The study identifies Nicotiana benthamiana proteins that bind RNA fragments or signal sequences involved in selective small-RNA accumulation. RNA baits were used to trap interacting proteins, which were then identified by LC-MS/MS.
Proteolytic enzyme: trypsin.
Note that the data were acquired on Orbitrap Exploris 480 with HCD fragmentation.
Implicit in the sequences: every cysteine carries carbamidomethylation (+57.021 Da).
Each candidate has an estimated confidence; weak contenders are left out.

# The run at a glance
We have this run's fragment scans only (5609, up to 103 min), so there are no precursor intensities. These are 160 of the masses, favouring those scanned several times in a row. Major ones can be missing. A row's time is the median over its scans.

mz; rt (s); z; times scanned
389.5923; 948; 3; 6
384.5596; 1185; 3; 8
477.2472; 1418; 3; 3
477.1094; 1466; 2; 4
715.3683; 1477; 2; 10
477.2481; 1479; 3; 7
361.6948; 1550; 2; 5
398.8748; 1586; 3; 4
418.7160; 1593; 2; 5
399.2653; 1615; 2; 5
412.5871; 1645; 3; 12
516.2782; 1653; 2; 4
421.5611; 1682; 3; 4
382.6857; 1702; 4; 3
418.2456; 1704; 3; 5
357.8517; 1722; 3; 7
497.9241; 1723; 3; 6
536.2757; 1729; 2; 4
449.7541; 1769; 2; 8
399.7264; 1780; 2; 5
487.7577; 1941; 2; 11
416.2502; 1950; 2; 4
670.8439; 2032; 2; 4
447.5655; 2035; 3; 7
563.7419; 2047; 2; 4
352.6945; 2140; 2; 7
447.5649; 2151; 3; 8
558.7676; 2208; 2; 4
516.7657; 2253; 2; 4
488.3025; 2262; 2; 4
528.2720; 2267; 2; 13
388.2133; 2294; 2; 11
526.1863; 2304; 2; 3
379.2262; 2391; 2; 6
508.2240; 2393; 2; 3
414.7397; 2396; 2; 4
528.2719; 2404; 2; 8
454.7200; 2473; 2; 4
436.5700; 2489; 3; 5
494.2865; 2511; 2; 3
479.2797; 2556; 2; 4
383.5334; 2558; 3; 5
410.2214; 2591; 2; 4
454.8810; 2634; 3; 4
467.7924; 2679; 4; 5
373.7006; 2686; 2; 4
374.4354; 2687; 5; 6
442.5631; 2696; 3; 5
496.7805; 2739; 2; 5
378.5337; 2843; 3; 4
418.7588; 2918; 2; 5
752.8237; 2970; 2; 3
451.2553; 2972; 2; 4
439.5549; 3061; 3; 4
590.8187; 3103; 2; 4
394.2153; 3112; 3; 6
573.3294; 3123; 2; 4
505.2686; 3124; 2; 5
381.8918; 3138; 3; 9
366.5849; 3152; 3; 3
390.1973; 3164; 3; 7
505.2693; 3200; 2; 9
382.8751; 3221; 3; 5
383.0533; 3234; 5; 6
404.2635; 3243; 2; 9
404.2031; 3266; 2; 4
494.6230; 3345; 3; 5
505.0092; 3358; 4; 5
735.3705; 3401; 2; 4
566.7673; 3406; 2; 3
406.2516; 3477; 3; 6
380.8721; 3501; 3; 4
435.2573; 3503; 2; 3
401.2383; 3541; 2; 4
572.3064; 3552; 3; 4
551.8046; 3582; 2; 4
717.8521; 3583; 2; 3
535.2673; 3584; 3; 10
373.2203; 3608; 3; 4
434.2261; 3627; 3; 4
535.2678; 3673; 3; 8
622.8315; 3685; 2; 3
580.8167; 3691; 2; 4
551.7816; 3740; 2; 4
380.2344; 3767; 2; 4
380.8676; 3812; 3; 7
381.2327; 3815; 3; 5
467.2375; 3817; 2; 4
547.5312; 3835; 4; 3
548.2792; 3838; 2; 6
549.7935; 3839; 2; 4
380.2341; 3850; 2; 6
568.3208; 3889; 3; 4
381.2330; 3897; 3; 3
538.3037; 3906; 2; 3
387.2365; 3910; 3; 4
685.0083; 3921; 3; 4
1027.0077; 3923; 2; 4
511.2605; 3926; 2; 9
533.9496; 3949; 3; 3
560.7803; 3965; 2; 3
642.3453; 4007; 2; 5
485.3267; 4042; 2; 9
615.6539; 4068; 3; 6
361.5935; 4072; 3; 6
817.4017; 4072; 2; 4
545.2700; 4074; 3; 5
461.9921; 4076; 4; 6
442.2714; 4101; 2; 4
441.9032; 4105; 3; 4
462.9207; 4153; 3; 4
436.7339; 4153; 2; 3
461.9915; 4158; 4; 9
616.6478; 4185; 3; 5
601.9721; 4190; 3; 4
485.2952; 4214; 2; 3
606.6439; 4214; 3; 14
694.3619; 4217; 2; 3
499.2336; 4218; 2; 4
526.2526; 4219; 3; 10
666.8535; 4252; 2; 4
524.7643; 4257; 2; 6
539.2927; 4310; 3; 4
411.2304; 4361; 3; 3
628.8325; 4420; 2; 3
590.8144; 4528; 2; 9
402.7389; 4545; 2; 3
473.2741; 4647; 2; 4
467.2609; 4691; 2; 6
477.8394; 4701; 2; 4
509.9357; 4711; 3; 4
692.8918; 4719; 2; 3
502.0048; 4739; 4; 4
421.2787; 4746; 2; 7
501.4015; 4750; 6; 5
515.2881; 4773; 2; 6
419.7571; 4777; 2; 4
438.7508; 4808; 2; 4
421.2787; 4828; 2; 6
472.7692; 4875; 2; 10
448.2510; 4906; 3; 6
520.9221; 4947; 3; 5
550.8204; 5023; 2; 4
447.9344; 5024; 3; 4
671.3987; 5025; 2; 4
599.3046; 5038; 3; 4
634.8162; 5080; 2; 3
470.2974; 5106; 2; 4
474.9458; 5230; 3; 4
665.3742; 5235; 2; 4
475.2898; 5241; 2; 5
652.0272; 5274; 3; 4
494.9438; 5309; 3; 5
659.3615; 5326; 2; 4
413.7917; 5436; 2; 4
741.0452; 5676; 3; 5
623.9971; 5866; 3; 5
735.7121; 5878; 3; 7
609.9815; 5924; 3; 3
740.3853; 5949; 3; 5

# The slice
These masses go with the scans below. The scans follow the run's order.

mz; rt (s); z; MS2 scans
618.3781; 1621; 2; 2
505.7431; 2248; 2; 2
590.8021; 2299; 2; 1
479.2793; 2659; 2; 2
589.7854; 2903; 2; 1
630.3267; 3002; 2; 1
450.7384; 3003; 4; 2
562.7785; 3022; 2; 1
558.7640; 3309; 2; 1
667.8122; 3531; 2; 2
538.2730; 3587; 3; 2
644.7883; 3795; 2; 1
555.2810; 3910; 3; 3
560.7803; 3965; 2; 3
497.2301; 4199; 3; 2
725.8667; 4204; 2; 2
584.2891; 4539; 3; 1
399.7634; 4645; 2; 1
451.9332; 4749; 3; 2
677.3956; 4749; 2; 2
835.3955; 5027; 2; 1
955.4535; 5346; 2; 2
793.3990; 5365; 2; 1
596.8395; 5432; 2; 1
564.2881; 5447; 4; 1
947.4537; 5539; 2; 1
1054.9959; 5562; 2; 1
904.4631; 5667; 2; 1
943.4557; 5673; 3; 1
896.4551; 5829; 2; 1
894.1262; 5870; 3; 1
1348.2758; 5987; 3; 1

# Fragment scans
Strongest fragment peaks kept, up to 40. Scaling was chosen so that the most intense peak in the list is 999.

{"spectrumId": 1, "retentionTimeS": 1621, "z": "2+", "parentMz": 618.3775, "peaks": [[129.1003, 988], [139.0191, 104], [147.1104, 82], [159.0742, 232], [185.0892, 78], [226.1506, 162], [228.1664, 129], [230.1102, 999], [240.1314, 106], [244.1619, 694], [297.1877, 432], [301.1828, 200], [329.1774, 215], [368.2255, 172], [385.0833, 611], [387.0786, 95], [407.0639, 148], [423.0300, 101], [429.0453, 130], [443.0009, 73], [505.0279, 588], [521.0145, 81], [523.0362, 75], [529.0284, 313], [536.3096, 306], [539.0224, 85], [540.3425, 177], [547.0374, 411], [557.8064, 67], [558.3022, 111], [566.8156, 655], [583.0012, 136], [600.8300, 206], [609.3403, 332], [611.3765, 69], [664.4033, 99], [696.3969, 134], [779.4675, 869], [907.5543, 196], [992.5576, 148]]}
Call: KPAVSKVPSPPK with an M+1 precursor (speculative, 30%)
Explained peaks: y1 147.1104; y2 244.1619; b2 226.1506; b3 297.1877; b6 611.3765; y1-H2O 129.1003; y10-NH3 992.5576; b11-NH3++ 536.3096

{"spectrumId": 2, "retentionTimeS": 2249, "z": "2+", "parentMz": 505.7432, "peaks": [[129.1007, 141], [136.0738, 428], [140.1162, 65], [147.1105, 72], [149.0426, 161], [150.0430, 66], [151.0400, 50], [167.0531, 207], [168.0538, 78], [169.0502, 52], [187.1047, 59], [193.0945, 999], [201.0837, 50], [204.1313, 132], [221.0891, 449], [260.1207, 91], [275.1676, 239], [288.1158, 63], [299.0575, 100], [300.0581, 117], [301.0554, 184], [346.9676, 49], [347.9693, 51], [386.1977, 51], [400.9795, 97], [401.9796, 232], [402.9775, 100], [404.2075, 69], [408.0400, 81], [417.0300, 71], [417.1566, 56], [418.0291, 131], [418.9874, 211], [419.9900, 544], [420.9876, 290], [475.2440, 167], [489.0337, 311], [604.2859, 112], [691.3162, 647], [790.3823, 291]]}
Call: GYVSEAEAGK (firm, 99%)
Explained peaks: y1 147.1105; y2 204.1313; y3 275.1676; y4 404.2075; y5 475.2440; y6 604.2859; y7 691.3162; y8 790.3823; b2 221.0891; y1-H2O 129.1007; y2-NH3 187.1047; y4-H2O 386.1977; a2 193.0945; int. EA 201.0837; int. SEA 288.1158; int. SEAE 417.1566; imm. Y 136.0738

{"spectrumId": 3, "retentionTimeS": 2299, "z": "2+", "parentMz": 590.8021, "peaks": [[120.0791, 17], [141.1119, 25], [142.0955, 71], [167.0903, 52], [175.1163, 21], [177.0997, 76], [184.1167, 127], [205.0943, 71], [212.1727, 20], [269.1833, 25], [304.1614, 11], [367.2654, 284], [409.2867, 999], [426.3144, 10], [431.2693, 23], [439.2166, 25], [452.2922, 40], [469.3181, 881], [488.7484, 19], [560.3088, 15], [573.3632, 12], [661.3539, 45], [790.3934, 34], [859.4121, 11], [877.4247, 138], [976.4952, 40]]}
Call: GFVSETEAGKR (firm, 99%)
Explained peaks: y1 175.1163; y4 431.2693; y5 560.3088; y6 661.3539; y7 790.3934; y8 877.4247; y8++ 439.2166; y9 976.4952; y9++ 488.7484; b2 205.0943; b3 304.1614; y8-H2O 859.4121; a2 177.0997; imm. F 120.0791

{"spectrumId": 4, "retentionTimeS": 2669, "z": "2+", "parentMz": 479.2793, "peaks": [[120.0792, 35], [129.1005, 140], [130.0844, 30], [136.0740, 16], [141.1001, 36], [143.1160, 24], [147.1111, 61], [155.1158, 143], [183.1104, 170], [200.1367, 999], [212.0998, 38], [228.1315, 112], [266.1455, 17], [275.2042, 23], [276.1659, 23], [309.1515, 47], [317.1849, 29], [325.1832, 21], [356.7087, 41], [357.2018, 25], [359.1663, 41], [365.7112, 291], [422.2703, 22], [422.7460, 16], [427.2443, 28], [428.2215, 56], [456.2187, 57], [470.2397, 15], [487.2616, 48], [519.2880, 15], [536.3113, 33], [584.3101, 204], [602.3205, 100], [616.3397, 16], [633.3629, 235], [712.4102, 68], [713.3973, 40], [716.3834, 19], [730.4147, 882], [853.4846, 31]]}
Call: NLPPNFKK (firm, 99%)
Explained peaks: y1 147.1111; y2 275.2042; y3 422.2703; y4 536.3113; y5 633.3629; y5++ 317.1849; y6 730.4147; y6++ 365.7112; b2 228.1315; b3 325.1832; y1-H2O 129.1005; y1-NH3 130.0844; y4-NH3 519.2880; y5-NH3 616.3397; y6-NH3++ 357.2018; a2 200.1367; int. PN 212.0998; int. FK 276.1659; int. PPN 309.1515; int. PNF 359.1663; int. PPNF 456.2187; int. PNFK 487.2616; int. PPNFK 584.3101; imm. F 120.0792

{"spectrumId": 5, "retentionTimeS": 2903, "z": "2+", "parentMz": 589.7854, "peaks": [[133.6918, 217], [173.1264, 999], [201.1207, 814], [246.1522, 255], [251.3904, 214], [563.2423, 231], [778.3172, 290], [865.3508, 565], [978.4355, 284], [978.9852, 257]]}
Call: SILSNTSDDAR (firm, 99%)
Explained peaks: y2 246.1522; y7 778.3172; y8 865.3508; y9 978.4355; b2 201.1207; a2 173.1264

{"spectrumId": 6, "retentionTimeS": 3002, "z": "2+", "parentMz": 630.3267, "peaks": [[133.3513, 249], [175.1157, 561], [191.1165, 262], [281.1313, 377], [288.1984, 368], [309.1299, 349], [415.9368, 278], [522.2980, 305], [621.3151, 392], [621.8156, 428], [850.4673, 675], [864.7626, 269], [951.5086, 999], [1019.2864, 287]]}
Call: GGGHTSQIYAIR (good, 90%)
Explained peaks: y1 175.1157; y2 288.1984; y4 522.2980; y7 850.4673; y8 951.5086; b4 309.1299; a4 281.1313; p-H2O++ 621.3151; p-NH3++ 621.8156

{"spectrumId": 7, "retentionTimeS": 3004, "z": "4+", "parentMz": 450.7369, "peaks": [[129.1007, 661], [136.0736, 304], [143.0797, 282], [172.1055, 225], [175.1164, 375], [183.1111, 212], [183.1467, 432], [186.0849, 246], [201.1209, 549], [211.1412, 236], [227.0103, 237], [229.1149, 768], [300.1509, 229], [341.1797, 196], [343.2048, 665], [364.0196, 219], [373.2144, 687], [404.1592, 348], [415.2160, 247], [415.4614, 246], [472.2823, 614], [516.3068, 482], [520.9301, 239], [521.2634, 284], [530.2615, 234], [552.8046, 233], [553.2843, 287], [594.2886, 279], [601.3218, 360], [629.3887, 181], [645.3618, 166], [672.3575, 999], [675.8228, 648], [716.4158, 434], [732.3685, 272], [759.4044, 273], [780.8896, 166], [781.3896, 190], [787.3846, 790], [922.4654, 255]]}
Call: AAPPLYGAHYNSSKPAR (firm, 99%)
Explained peaks: y1 175.1164; y3 343.2048; y3++ 172.1055; y6 645.3618; y7 759.4044; y8 922.4654; y9++ 530.2615; y11++ 594.2886; y12++ 675.8228; y13++ 732.3685; y14++ 780.8896; y14+++ 520.9301; y15+++ 553.2843; b2 143.0797; b10++ 521.2634; imm. Y 136.0736; y14++ M+1 781.3896

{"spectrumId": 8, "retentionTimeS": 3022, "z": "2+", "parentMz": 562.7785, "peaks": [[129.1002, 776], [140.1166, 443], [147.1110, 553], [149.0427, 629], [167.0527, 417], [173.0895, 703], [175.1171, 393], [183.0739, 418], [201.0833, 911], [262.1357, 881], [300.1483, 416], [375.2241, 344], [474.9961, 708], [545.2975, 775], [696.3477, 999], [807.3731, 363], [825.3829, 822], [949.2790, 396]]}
Call: EAVEGTYIDK (firm, 99%)
Explained peaks: y1 147.1110; y2 262.1357; y3 375.2241; y6 696.3477; y7 825.3829; b2 201.0833; b3 300.1483; y1-H2O 129.1002; y7-H2O 807.3731; b2-H2O 183.0739; a2 173.0895

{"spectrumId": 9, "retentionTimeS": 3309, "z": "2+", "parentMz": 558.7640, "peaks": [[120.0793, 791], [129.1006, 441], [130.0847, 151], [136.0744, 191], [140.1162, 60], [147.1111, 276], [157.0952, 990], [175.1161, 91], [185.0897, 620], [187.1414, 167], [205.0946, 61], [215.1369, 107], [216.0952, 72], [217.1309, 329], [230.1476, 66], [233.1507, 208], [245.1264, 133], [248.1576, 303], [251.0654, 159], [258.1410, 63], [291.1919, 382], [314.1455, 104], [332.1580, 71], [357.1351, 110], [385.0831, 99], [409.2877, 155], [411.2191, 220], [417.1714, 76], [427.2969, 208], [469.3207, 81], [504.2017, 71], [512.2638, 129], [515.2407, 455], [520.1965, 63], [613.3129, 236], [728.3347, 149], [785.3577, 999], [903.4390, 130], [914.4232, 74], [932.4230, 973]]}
Call: SPFGDTTYTK (firm, 99%)
Explained peaks: y1 147.1111; y2 248.1576; y3 411.2191; y4 512.2638; y5 613.3129; y6 728.3347; y7 785.3577; y8 932.4230; y9++ 515.2407; b2 185.0897; b3 332.1580; b5 504.2017; y1-H2O 129.1006; y1-NH3 130.0847; y2-H2O 230.1476; b3-H2O 314.1455; a2 157.0952; int. FG 205.0946; int. PF-CO 217.1309; int. PF 245.1264; int. PFGD 417.1714; imm. F 120.0793; imm. Y 136.0744

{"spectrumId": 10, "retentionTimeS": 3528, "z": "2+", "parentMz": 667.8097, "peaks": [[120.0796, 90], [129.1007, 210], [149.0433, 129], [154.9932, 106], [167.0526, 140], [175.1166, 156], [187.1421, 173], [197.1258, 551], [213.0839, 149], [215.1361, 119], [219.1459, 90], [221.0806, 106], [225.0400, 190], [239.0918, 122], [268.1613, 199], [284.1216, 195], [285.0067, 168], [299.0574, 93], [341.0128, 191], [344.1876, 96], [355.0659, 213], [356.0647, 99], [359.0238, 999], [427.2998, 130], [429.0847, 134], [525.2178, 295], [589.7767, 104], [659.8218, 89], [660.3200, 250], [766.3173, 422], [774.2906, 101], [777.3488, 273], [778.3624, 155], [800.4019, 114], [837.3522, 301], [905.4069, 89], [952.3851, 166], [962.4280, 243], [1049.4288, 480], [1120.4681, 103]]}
Call: ITAPDAPYDDEK (good, 90%)
Explained peaks: y6 766.3173; y7 837.3522; y8 952.3851; y9 1049.4288; y9++ 525.2178; y10 1120.4681; b2 215.1361; y1-H2O 129.1007; b2-H2O 197.1258; b3-H2O 268.1613; a2 187.1421; int. APD 284.1216

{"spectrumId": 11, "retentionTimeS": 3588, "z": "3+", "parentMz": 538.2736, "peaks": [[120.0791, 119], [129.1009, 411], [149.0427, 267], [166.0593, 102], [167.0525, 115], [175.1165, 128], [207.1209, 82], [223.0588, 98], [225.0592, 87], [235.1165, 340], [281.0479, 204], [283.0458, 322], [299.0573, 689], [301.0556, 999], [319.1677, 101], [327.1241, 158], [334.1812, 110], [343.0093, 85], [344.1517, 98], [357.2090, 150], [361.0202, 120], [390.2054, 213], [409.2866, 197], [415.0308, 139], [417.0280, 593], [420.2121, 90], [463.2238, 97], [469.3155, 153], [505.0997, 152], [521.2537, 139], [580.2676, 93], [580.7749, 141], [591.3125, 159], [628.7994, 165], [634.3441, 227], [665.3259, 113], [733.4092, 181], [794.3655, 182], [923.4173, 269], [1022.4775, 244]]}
Call: KIDPHVEEQFASGR (firm, 99%)
Explained peaks: y1 175.1165; y3 319.1677; y4 390.2054; y6 665.3259; y7 794.3655; y8 923.4173; y9 1022.4775; y10++ 580.2676; y11++ 628.7994; b3 357.2090; b5 591.3125; int. PHV 334.1812; int. IDPH 463.2238; imm. F 120.0791

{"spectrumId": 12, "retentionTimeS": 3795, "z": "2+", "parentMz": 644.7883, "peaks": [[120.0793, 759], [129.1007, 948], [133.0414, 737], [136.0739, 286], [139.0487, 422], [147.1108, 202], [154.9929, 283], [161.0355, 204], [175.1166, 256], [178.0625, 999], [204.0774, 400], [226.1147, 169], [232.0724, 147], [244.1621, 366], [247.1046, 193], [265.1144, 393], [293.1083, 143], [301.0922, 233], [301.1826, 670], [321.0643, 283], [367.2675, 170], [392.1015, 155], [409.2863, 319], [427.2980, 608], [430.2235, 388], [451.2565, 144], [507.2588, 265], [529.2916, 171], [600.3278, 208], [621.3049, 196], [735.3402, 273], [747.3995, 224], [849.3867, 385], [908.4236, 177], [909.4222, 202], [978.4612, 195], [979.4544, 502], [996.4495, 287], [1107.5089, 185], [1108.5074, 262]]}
Call: EYFNNNGFQR (firm, 99%)
Explained peaks: y1 175.1166; y4 507.2588; y5 621.3049; y6 735.3402; y7 849.3867; y8 996.4495; b2 293.1083; a2 265.1144; imm. F 120.0793; imm. Y 136.0739

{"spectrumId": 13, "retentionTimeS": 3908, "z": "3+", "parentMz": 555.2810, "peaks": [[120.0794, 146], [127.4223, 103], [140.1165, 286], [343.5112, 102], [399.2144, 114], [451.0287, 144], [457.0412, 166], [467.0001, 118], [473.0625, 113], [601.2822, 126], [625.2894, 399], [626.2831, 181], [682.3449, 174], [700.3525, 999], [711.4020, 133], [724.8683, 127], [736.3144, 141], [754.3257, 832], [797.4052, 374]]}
Call: VIRDTDPIEASYER (good, 90%)
Explained peaks: y5 625.2894; y6 754.3257; b6 700.3525; b7 797.4052; y6-H2O 736.3144; b6-H2O 682.3449

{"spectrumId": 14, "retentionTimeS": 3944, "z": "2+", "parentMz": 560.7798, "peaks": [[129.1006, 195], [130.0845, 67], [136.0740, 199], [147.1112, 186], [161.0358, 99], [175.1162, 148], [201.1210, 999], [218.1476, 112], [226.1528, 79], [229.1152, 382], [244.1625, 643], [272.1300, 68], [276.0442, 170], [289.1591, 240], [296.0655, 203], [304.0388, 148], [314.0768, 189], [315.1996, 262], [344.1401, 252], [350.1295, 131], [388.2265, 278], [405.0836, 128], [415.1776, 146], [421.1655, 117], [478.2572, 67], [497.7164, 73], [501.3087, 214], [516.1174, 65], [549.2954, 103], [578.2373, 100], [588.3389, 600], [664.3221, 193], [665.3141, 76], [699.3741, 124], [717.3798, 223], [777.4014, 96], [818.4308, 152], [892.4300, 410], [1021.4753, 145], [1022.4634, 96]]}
Call: VEDIDAYAPK (firm, 99%)
Explained peaks: y1 147.1112; y2 244.1625; y3 315.1996; y4 478.2572; y5 549.2954; y6 664.3221; y7 777.4014; y8 892.4300; y9 1021.4753; b2 229.1152; b3 344.1401; y1-H2O 129.1006; y1-NH3 130.0845; y2-H2O 226.1528; a2 201.1210; int. DAY 350.1295; int. DIDA 415.1776; int. DAYA 421.1655; imm. Y 136.0740

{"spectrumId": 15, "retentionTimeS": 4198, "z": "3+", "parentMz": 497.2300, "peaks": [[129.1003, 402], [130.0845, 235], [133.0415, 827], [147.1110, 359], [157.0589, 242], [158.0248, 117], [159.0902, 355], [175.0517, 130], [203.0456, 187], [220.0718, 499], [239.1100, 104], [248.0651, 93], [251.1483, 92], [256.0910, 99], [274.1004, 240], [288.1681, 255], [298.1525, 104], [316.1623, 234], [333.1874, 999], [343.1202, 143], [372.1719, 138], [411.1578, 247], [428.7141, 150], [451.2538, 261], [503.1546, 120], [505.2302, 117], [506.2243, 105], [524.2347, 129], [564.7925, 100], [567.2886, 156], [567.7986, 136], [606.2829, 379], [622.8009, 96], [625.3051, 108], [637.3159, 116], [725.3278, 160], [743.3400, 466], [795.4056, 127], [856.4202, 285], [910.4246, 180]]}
Call: CSDGTILHTGDWK (firm, 99%)
Explained peaks: y1 147.1110; y2 333.1874; y4 505.2302; y5 606.2829; y6 743.3400; y6++ 372.1719; y7 856.4202; y7++ 428.7141; b2 248.0651; y1-H2O 129.1003; y1-NH3 130.0845; y2-NH3 316.1623; y6-H2O 725.3278; b5-H2O 503.1546; a1 133.0415; a2 220.0718; int. HT 239.1100; int. LH 251.1483; int. DGT-H2O 256.0910; int. DGT 274.1004; int. HTGD 411.1578; imm. W 159.0902

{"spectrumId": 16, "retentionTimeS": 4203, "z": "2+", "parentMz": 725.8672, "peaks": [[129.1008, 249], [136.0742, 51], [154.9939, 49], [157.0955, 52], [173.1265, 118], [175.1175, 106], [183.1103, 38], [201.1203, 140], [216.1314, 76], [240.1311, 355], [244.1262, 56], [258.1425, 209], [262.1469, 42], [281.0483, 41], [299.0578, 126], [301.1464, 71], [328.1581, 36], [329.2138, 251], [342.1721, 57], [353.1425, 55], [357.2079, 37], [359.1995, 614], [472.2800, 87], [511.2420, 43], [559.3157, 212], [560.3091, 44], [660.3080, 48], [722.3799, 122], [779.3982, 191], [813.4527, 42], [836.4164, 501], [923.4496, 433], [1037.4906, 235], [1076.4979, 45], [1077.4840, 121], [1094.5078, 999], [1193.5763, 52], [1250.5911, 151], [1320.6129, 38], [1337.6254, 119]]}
Call: ISGVGNSGGYSLPSR (firm, 99%)
Explained peaks: y1 175.1175; y2 262.1469; y3 359.1995; y4 472.2800; y5 559.3157; y6 722.3799; y7 779.3982; y8 836.4164; y9 923.4496; y10 1037.4906; y11 1094.5078; y12 1193.5763; y13 1250.5911; y14 1337.6254; b2 201.1203; b3 258.1425; b4 357.2079; y3-NH3 342.1721; y11-H2O 1076.4979; y11-NH3 1077.4840; y14-NH3 1320.6129; y14-H2O++ 660.3080; b2-H2O 183.1103; b3-H2O 240.1311; b6-NH3 511.2420; a2 173.1265; a4 329.2138; int. GV-CO 129.1008; int. GV 157.0955; int. SGV 244.1262; int. SGVG 301.1464; int. GVGN 328.1581; imm. Y 136.0742

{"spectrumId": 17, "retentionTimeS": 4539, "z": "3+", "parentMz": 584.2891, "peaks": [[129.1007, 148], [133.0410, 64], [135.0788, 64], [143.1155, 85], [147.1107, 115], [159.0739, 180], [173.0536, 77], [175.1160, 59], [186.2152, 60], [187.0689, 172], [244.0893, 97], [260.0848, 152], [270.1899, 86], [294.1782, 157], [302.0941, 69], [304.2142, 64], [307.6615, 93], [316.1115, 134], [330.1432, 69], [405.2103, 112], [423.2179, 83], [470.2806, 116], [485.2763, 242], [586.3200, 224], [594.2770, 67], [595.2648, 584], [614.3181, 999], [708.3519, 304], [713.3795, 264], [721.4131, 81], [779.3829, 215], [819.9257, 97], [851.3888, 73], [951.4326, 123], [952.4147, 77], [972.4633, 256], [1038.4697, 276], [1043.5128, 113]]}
Call: RISQEVSGDALGDEFK (firm, 99%)
Explained peaks: y1 147.1107; y2 294.1782; y3 423.2179; y5 595.2648; y6 708.3519; y7 779.3829; y9 951.4326; y10 1038.4697; b2 270.1899; b4 485.2763; b5 614.3181; b5++ 307.6615; b6 713.3795; b9 972.4633; b10 1043.5128; y1-H2O 129.1007; y3-H2O 405.2103; a5 586.3200; int. DA-CO 159.0739; int. GD 173.0536; int. DA 187.0689; int. GDA 244.0893; int. SGD 260.0848; int. GDE 302.0941

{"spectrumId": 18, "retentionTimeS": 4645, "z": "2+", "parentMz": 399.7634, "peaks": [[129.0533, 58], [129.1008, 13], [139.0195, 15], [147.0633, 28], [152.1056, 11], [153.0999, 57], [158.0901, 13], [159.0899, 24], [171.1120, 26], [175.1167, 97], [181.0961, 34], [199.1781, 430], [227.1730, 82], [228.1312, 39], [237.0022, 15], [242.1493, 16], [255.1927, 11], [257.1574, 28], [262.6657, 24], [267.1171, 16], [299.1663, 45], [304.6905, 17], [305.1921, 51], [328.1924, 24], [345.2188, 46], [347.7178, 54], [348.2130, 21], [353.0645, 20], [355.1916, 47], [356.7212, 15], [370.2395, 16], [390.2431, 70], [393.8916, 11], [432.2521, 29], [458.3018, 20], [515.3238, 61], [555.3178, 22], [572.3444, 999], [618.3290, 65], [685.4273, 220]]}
Call: LLGGLAVR (good, 95%)
Explained peaks: y1 175.1167; y3 345.2188; y4 458.3018; y5 515.3238; y6 572.3444; y7 685.4273; b2 227.1730; y1-NH3 158.0901; y2-NH3 257.1574; y3-NH3 328.1924; y6-NH3 555.3178; a2 199.1781; int. LG 171.1120; int. LGG 228.1312; int. GLA 242.1493; int. GGLA 299.1663

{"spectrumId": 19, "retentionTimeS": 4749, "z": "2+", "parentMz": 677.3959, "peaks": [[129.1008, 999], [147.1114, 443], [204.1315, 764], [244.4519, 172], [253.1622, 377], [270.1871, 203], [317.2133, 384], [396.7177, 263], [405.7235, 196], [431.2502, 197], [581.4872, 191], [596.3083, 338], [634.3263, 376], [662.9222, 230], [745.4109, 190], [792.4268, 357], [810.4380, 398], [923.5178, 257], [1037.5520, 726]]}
Call: IRPNDITINIGK (firm, 99%)
Explained peaks: y1 147.1114; y2 204.1315; y3 317.2133; y4 431.2502; b2 270.1871; b5 596.3083; b7 810.4380; b7++ 405.7235; b8 923.5178; b9 1037.5520; y1-H2O 129.1008; b2-NH3 253.1622; b7-H2O 792.4268; b7-H2O++ 396.7177

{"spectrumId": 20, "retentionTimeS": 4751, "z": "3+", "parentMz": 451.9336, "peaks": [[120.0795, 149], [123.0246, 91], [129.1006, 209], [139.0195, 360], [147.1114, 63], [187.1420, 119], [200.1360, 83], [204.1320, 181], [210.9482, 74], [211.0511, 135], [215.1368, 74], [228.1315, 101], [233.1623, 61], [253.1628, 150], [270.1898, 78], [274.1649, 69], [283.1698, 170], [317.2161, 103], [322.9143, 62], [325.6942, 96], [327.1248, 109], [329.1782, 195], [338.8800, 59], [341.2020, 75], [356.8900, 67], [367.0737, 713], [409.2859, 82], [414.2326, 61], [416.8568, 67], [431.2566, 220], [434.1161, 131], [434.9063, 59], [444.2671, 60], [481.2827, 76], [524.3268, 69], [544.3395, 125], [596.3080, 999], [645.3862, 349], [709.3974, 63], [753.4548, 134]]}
Same neutral mass as scan 19, in a different charge state and at about the same time. Recurring here: that scan's b2, b5, y1, y2, y3 and y4.
Call: IRPNDITINIGK (firm, 99%)
Explained peaks: y1 147.1114; y2 204.1320; y3 317.2161; y4 431.2566; y5 544.3395; y6 645.3862; b2 270.1898; b4 481.2827; b5 596.3080; b6 709.3974; y1-H2O 129.1006; y4-NH3 414.2326; b2-NH3 253.1628; int. IT-CO 187.1420; int. IN-CO 200.1360; int. IT 215.1368; int. IN 228.1315; int. PND 327.1248; int. TIN 329.1782

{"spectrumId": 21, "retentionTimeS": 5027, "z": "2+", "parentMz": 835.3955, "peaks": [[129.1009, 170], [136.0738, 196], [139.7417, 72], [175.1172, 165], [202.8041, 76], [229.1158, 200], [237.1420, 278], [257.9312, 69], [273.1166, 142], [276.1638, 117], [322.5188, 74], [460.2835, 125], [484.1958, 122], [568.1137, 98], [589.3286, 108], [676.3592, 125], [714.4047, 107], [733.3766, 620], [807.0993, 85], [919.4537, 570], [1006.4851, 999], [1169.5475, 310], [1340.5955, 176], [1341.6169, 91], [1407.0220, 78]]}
Call: LDTGNYSWGSEAITR (tentative, 50%); or LDTGNYSWGSEALTR (tentative, 50%)
Explained peaks (best match): y1 175.1172; y2 276.1638; y4 460.2835; y5 589.3286; y6 676.3592; y7 733.3766; y8 919.4537; y9 1006.4851; y10 1169.5475; b2 229.1158; b5-NH3 484.1958; int. TGN 273.1166; imm. Y 136.0738

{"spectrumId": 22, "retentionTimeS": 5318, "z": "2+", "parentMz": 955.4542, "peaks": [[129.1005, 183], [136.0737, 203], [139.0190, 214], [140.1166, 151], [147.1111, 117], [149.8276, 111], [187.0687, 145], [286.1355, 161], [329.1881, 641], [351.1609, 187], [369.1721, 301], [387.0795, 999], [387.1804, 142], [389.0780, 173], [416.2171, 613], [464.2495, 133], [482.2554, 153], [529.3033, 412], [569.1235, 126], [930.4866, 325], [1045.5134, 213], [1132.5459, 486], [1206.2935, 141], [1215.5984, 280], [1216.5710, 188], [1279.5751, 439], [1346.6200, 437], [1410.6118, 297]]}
Call: EGVTLMM(ox)SDSTNVLSPGR (firm, 98%)
Explained peaks: y3 329.1881; y4 416.2171; y5 529.3033; y9 930.4866; y10 1045.5134; y11 1132.5459; y12 1279.5751; y13 1410.6118; b2 187.0687; b3 286.1355; b4 387.1804; y13-CH4SO 1346.6200; b4-H2O 369.1721; b5-H2O 482.2554

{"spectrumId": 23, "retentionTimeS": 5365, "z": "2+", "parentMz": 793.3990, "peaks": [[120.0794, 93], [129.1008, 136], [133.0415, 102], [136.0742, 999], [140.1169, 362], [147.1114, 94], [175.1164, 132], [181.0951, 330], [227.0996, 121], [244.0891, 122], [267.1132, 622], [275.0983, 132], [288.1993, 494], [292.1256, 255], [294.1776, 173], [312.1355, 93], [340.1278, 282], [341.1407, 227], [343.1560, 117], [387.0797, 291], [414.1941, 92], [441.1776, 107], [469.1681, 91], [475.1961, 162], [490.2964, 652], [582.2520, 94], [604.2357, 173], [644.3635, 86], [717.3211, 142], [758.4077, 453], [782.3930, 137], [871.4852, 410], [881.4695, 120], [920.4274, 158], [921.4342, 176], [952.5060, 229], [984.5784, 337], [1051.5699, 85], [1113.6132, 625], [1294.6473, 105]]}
Call: YQNEVAVYEPVFK (firm, 99%)
Explained peaks: y1 147.1114; y2 294.1776; y4 490.2964; y6 782.3930; y7 881.4695; y8 952.5060; y9 1051.5699; y11 1294.6473; b2 292.1256; y1-H2O 129.1008; b2-NH3 275.0983; int. NEV 343.1560; int. NEVA 414.1941; imm. F 120.0794; imm. Y 136.0742

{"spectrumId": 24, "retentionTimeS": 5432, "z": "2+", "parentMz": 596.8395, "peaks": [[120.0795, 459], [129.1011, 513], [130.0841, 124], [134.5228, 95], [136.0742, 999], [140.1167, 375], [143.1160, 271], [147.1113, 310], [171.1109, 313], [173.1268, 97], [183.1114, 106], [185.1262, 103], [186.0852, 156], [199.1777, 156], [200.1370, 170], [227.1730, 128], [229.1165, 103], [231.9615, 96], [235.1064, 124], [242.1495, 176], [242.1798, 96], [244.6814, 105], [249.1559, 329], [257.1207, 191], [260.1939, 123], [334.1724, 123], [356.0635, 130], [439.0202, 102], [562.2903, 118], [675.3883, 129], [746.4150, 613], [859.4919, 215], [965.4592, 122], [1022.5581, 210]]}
Call: VAYIALQTWK (firm, 99%)
Explained peaks: y1 147.1113; y4 562.2903; y6 746.4150; y7 859.4919; y8 1022.5581; b2 171.1109; b3 334.1724; y1-H2O 129.1011; y1-NH3 130.0841; a2 143.1160; int. IA 185.1262; int. AY 235.1064; int. LQ 242.1495; imm. Y 136.0742

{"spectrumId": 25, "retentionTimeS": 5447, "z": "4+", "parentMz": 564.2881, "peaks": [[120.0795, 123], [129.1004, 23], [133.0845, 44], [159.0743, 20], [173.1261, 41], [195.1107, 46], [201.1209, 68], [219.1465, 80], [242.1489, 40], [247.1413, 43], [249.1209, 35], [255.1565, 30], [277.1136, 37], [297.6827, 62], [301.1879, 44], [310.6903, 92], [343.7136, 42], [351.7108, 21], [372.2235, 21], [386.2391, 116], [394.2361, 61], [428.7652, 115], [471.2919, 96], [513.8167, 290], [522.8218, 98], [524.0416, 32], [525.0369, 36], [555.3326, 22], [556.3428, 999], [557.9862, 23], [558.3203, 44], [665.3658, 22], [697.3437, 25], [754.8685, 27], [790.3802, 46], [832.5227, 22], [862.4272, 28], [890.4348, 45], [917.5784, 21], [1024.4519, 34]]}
Call: VFEVSLADLQKDEDQSFRK (good, 90%)
Explained peaks: y5 665.3658; y8 1024.4519; y11++ 697.3437; y12++ 754.8685; y13++ 790.3802; y15++ 890.4348; b2 247.1413; y1-H2O 129.1004; a2 219.1465; imm. F 120.0795

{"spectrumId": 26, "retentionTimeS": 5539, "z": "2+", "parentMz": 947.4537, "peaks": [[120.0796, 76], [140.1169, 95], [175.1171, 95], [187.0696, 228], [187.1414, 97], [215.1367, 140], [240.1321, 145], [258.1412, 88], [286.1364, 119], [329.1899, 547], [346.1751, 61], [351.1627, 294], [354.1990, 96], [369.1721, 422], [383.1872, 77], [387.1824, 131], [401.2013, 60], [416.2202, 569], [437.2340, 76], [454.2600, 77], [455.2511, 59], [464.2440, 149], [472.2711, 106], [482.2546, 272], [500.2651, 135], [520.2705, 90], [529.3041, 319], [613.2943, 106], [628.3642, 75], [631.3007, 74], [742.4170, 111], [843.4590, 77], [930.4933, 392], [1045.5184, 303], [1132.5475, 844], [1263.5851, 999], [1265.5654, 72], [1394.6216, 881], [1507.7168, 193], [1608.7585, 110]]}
Compared with scan 22, the neutral mass is about 16.00 Da lighter. Shared peaks include scan 22's b3, b4, y3, y4, y5, y9, y10 and y11. Shifted by that mass: scan 22's y12 to 1263.5851, y13 to 1394.6216.
Call: EGVTLMMSDSTNVLSPGR (firm, 99%)
Explained peaks: y1 175.1171; y3 329.1899; y4 416.2202; y5 529.3041; y6 628.3642; y7 742.4170; y8 843.4590; y9 930.4933; y10 1045.5184; y11 1132.5475; y12 1263.5851; y13 1394.6216; y14 1507.7168; y15 1608.7585; b2 187.0696; b3 286.1364; b4 387.1824; b5 500.2651; b6 631.3007; b4-H2O 369.1721; b5-H2O 482.2546; b6-H2O 613.2943; a3 258.1412; a5 472.2711; int. TL-CO 187.1414; int. TL 215.1367; int. TLM 346.1751

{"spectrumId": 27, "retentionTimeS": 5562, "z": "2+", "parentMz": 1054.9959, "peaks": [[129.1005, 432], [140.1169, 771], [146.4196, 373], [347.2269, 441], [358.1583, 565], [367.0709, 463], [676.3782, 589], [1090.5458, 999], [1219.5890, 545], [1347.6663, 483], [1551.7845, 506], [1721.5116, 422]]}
Call: DIEEAGFQEGEEVSLESLK (good, 90%)
Explained peaks: y3 347.2269; y6 676.3782; y10 1090.5458; y11 1219.5890; y12 1347.6663; y14 1551.7845; b3 358.1583; y1-H2O 129.1005

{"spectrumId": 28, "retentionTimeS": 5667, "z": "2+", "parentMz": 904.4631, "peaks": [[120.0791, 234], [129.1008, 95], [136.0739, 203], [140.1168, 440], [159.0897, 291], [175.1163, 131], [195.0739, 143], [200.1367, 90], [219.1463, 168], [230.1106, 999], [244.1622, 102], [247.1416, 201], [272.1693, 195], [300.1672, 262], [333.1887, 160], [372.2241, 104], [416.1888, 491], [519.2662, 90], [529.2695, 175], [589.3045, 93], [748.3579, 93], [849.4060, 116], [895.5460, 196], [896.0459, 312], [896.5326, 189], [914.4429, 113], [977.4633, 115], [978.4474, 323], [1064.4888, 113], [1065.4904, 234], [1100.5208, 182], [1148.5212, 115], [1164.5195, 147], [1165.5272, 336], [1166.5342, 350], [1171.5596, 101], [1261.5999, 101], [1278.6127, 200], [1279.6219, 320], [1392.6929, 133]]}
Call: VFVGGLAWETPTDIM(ox)R (good, 90%)
Explained peaks: y1 175.1163; y6 748.3579; y7 849.4060; y8 978.4474; y9 1164.5195; b2 247.1416; y8-CH4SO 914.4429; y9-CH4SO 1100.5208; y10-CH4SO 1171.5596; a2 219.1463; imm. F 120.0791; imm. W 159.0897

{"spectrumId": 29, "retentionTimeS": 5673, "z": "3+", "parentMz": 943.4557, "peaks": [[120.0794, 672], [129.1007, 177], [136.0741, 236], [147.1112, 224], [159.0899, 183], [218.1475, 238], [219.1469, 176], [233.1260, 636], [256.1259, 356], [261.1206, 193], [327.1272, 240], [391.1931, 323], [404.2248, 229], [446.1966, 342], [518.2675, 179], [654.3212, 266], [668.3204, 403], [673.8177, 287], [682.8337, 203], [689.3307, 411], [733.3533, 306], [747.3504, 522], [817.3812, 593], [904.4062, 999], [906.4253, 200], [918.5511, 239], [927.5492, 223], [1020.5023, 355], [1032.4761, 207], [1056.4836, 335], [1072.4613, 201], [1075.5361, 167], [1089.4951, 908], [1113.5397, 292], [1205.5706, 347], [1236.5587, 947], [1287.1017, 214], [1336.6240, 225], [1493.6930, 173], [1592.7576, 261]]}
Call: TGPYGQIFRPDNFVFGQSGAGNNWAK (firm, 99%)
Explained peaks: y1 147.1112; y2 218.1475; y3 404.2248; y4 518.2675; y6 689.3307; y8 817.3812; y9 904.4062; y10 1032.4761; y11 1089.4951; y12 1236.5587; y13++ 668.3204; y19++ 1056.4836; y22++ 1205.5706; y23++ 1287.1017; b3 256.1259; b9 1020.5023; b12++ 673.8177; b13 1493.6930; b13++ 747.3504; b14 1592.7576; y1-H2O 129.1007; y11-NH3 1072.4613; int. PY-CO 233.1260; int. PY 261.1206; int. PDN 327.1272; int. PYGQ 446.1966; imm. F 120.0794; imm. Y 136.0741; imm. W 159.0899

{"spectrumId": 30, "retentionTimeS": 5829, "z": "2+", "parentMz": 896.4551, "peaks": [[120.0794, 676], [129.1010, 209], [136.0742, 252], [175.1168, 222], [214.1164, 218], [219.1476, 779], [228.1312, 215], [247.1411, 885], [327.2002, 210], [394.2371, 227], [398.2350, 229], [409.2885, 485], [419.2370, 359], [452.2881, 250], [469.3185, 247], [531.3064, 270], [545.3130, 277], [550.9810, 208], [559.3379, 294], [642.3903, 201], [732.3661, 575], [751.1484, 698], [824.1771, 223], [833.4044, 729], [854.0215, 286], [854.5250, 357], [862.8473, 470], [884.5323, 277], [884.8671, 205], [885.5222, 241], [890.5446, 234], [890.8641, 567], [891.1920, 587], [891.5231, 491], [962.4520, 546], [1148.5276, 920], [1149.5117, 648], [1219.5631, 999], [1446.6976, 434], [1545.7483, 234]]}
Compared with scan 28, the neutral mass is about 16.02 Da lighter. Shared peaks include scan 28's b2 and y1. Moved by the same mass: that scan's y7 to 833.4044, y8 to 962.4520, y9 to 1148.5276.
Call: VFVGGLAWETPTDIMR (firm, 99%)
Explained peaks: y1 175.1168; y3 419.2370; y6 732.3661; y7 833.4044; y8 962.4520; y9 1148.5276; y10 1219.5631; y13 1446.6976; y14 1545.7483; b2 247.1411; a2 219.1476; int. VGG 214.1164; int. GGL 228.1312; int. VGGL 327.2002; imm. F 120.0794

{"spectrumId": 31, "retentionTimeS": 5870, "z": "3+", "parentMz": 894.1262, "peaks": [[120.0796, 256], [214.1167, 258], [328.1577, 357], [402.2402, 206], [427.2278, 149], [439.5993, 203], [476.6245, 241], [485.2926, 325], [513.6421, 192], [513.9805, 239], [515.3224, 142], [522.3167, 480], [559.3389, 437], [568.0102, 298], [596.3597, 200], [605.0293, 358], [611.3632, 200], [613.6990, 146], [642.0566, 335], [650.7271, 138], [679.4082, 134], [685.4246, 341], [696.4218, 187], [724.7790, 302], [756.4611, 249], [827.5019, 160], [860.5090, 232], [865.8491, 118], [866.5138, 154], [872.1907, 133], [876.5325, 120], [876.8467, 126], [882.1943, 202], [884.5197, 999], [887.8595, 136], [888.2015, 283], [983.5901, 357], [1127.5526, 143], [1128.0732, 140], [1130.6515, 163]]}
Call: VNNVALGCGHDNEGLFVGAAGLLGLGR (good, 90%)
Explained peaks: y4 402.2402; y5 515.3224; y7 685.4246; y8 756.4611; y9 827.5019; y10 884.5197; y11 983.5901; y12 1130.6515; y23++ 1127.5526; b2 214.1167; b3 328.1577; b4 427.2278; imm. F 120.0796

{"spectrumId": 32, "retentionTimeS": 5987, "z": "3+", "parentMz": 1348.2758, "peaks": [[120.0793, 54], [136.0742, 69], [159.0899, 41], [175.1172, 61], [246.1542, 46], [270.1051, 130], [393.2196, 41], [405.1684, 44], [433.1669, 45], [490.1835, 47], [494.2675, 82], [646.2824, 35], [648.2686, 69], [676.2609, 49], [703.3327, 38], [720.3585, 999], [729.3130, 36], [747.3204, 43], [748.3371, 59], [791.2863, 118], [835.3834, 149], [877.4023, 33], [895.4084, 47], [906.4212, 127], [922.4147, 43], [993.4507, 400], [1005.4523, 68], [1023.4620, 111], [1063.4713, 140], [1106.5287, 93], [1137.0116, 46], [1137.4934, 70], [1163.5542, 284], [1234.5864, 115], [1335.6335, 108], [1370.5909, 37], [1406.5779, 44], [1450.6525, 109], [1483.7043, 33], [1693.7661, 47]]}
Call: YLGPFSEQTPSYLTGEFPGDYGWDTAGLSADPETFAR (firm, 99%)
Explained peaks: y1 175.1172; y2 246.1542; y3 393.2196; y4 494.2675; y6 720.3585; y7 835.3834; y8 906.4212; y9 993.4507; y10 1106.5287; y11 1163.5542; y12 1234.5864; y13 1335.6335; y14 1450.6525; y16 1693.7661; y20++ 1063.4713; y21++ 1137.0116; b8 922.4147; b9 1023.4620; b12 1370.5909; b13 1483.7043; y6-NH3 703.3327; b9-H2O 1005.4523; int. PGD 270.1051; int. PGDY 433.1669; int. PGDYG 490.1835; int. PGDYGW 676.2609; imm. F 120.0793; imm. Y 136.0742; imm. W 159.0899

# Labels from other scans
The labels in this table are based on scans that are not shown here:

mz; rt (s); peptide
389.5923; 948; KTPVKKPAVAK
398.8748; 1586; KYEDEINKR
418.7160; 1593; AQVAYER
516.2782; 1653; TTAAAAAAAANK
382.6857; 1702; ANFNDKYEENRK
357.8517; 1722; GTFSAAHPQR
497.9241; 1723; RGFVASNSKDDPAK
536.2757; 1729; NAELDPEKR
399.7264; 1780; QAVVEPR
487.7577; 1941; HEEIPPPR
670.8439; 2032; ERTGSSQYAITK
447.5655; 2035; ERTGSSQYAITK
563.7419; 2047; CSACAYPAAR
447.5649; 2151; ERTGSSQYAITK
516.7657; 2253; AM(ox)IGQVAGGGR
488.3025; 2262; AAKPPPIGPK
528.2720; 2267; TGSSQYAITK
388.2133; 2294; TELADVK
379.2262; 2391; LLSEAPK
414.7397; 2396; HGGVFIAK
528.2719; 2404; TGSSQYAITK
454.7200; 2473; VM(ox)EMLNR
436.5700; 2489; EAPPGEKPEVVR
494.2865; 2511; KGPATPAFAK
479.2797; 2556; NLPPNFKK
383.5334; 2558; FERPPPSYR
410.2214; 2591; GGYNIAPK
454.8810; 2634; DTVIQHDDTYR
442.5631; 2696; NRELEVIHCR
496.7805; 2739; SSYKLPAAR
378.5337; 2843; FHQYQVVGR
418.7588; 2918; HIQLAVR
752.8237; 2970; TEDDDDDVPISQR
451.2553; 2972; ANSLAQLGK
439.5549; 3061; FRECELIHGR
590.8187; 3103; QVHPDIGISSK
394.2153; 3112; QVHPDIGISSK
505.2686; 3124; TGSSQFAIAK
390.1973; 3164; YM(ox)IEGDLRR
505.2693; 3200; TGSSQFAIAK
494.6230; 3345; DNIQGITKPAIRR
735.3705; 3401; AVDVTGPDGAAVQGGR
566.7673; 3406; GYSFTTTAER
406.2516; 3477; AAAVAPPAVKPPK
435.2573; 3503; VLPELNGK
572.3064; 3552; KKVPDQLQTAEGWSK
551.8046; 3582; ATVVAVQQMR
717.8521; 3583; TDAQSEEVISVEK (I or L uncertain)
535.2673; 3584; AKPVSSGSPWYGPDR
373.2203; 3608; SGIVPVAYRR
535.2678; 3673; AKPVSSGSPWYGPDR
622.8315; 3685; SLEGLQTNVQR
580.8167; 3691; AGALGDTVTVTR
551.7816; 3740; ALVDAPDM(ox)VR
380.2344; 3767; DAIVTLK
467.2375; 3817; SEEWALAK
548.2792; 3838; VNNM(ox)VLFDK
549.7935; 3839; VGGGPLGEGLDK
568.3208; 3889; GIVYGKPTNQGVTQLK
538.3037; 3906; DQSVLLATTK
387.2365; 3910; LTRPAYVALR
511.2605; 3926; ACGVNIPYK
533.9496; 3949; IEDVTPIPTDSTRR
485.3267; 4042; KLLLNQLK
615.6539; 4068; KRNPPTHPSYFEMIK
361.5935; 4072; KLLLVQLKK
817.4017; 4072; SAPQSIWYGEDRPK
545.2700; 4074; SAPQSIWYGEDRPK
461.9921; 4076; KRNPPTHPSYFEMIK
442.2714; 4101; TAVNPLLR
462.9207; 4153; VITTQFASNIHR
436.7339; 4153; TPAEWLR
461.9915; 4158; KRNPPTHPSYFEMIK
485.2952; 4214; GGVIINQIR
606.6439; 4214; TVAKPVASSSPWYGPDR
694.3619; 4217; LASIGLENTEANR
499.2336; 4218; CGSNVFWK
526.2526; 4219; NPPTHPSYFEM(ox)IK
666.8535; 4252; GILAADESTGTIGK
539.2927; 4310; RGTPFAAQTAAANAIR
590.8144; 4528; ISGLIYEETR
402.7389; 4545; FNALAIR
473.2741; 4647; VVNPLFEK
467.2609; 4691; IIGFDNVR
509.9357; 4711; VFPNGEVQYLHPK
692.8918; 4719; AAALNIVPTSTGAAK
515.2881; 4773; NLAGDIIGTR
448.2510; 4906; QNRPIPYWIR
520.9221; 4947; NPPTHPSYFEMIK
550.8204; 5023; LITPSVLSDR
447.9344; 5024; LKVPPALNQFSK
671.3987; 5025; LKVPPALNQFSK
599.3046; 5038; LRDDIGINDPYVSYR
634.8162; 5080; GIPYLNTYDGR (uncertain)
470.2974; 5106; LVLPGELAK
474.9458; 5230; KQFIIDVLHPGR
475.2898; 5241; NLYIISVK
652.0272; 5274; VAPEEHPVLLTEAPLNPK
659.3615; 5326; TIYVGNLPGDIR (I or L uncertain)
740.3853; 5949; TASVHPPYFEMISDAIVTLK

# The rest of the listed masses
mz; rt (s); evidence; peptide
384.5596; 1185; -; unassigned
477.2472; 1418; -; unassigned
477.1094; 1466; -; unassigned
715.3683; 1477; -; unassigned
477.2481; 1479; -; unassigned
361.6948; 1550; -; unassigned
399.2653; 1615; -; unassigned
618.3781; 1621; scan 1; KPAVSKVPSPPK with an M+1 precursor (only a guess)
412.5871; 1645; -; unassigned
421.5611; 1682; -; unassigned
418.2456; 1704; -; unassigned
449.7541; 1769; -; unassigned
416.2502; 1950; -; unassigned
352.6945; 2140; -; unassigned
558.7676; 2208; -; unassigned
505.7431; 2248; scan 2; GYVSEAEAGK
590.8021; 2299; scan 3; GFVSETEAGKR
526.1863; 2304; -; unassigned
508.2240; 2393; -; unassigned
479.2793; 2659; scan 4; NLPPNFKK
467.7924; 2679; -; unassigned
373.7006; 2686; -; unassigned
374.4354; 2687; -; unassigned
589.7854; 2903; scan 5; SILSNTSDDAR
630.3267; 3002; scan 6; GGGHTSQIYAIR
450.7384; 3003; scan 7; AAPPLYGAHYNSSKPAR
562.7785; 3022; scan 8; EAVEGTYIDK
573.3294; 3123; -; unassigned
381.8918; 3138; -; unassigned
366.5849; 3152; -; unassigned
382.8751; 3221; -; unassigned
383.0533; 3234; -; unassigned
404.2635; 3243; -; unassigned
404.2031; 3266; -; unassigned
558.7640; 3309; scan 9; SPFGDTTYTK
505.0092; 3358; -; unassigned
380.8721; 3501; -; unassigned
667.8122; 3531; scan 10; ITAPDAPYDDEK
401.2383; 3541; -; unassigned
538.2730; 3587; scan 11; KIDPHVEEQFASGR
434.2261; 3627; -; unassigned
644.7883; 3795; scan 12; EYFNNNGFQR
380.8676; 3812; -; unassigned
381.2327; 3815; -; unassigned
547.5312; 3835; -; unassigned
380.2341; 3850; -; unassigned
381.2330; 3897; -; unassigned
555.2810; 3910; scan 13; VIRDTDPIEASYER
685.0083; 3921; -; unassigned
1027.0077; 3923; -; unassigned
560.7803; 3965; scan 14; VEDIDAYAPK
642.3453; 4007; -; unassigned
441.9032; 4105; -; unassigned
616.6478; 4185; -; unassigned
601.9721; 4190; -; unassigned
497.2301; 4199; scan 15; CSDGTILHTGDWK
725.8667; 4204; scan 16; ISGVGNSGGYSLPSR
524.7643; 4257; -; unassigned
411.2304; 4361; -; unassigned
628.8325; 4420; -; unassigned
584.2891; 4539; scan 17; RISQEVSGDALGDEFK
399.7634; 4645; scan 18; LLGGLAVR
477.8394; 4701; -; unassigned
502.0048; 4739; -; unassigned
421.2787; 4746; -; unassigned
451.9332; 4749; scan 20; IRPNDITINIGK
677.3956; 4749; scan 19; IRPNDITINIGK
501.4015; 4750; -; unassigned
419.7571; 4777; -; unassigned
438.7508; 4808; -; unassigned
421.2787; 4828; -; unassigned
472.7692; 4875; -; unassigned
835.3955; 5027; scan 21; LDTGNYSWGSEAITR (I or L uncertain)
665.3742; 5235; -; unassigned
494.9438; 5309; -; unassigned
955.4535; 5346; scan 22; EGVTLMM(ox)SDSTNVLSPGR
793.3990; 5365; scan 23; YQNEVAVYEPVFK
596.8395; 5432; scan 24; VAYIALQTWK
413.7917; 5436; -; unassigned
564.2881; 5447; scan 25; VFEVSLADLQKDEDQSFRK
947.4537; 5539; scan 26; EGVTLMMSDSTNVLSPGR
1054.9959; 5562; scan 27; DIEEAGFQEGEEVSLESLK
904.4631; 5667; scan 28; VFVGGLAWETPTDIM(ox)R
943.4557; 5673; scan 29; TGPYGQIFRPDNFVFGQSGAGNNWAK
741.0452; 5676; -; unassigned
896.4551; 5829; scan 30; VFVGGLAWETPTDIMR
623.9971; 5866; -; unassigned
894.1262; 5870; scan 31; VNNVALGCGHDNEGLFVGAAGLLGLGR
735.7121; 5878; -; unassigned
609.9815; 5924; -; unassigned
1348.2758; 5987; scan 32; YLGPFSEQTPSYLTGEFPGDYGWDTAGLSADPETFAR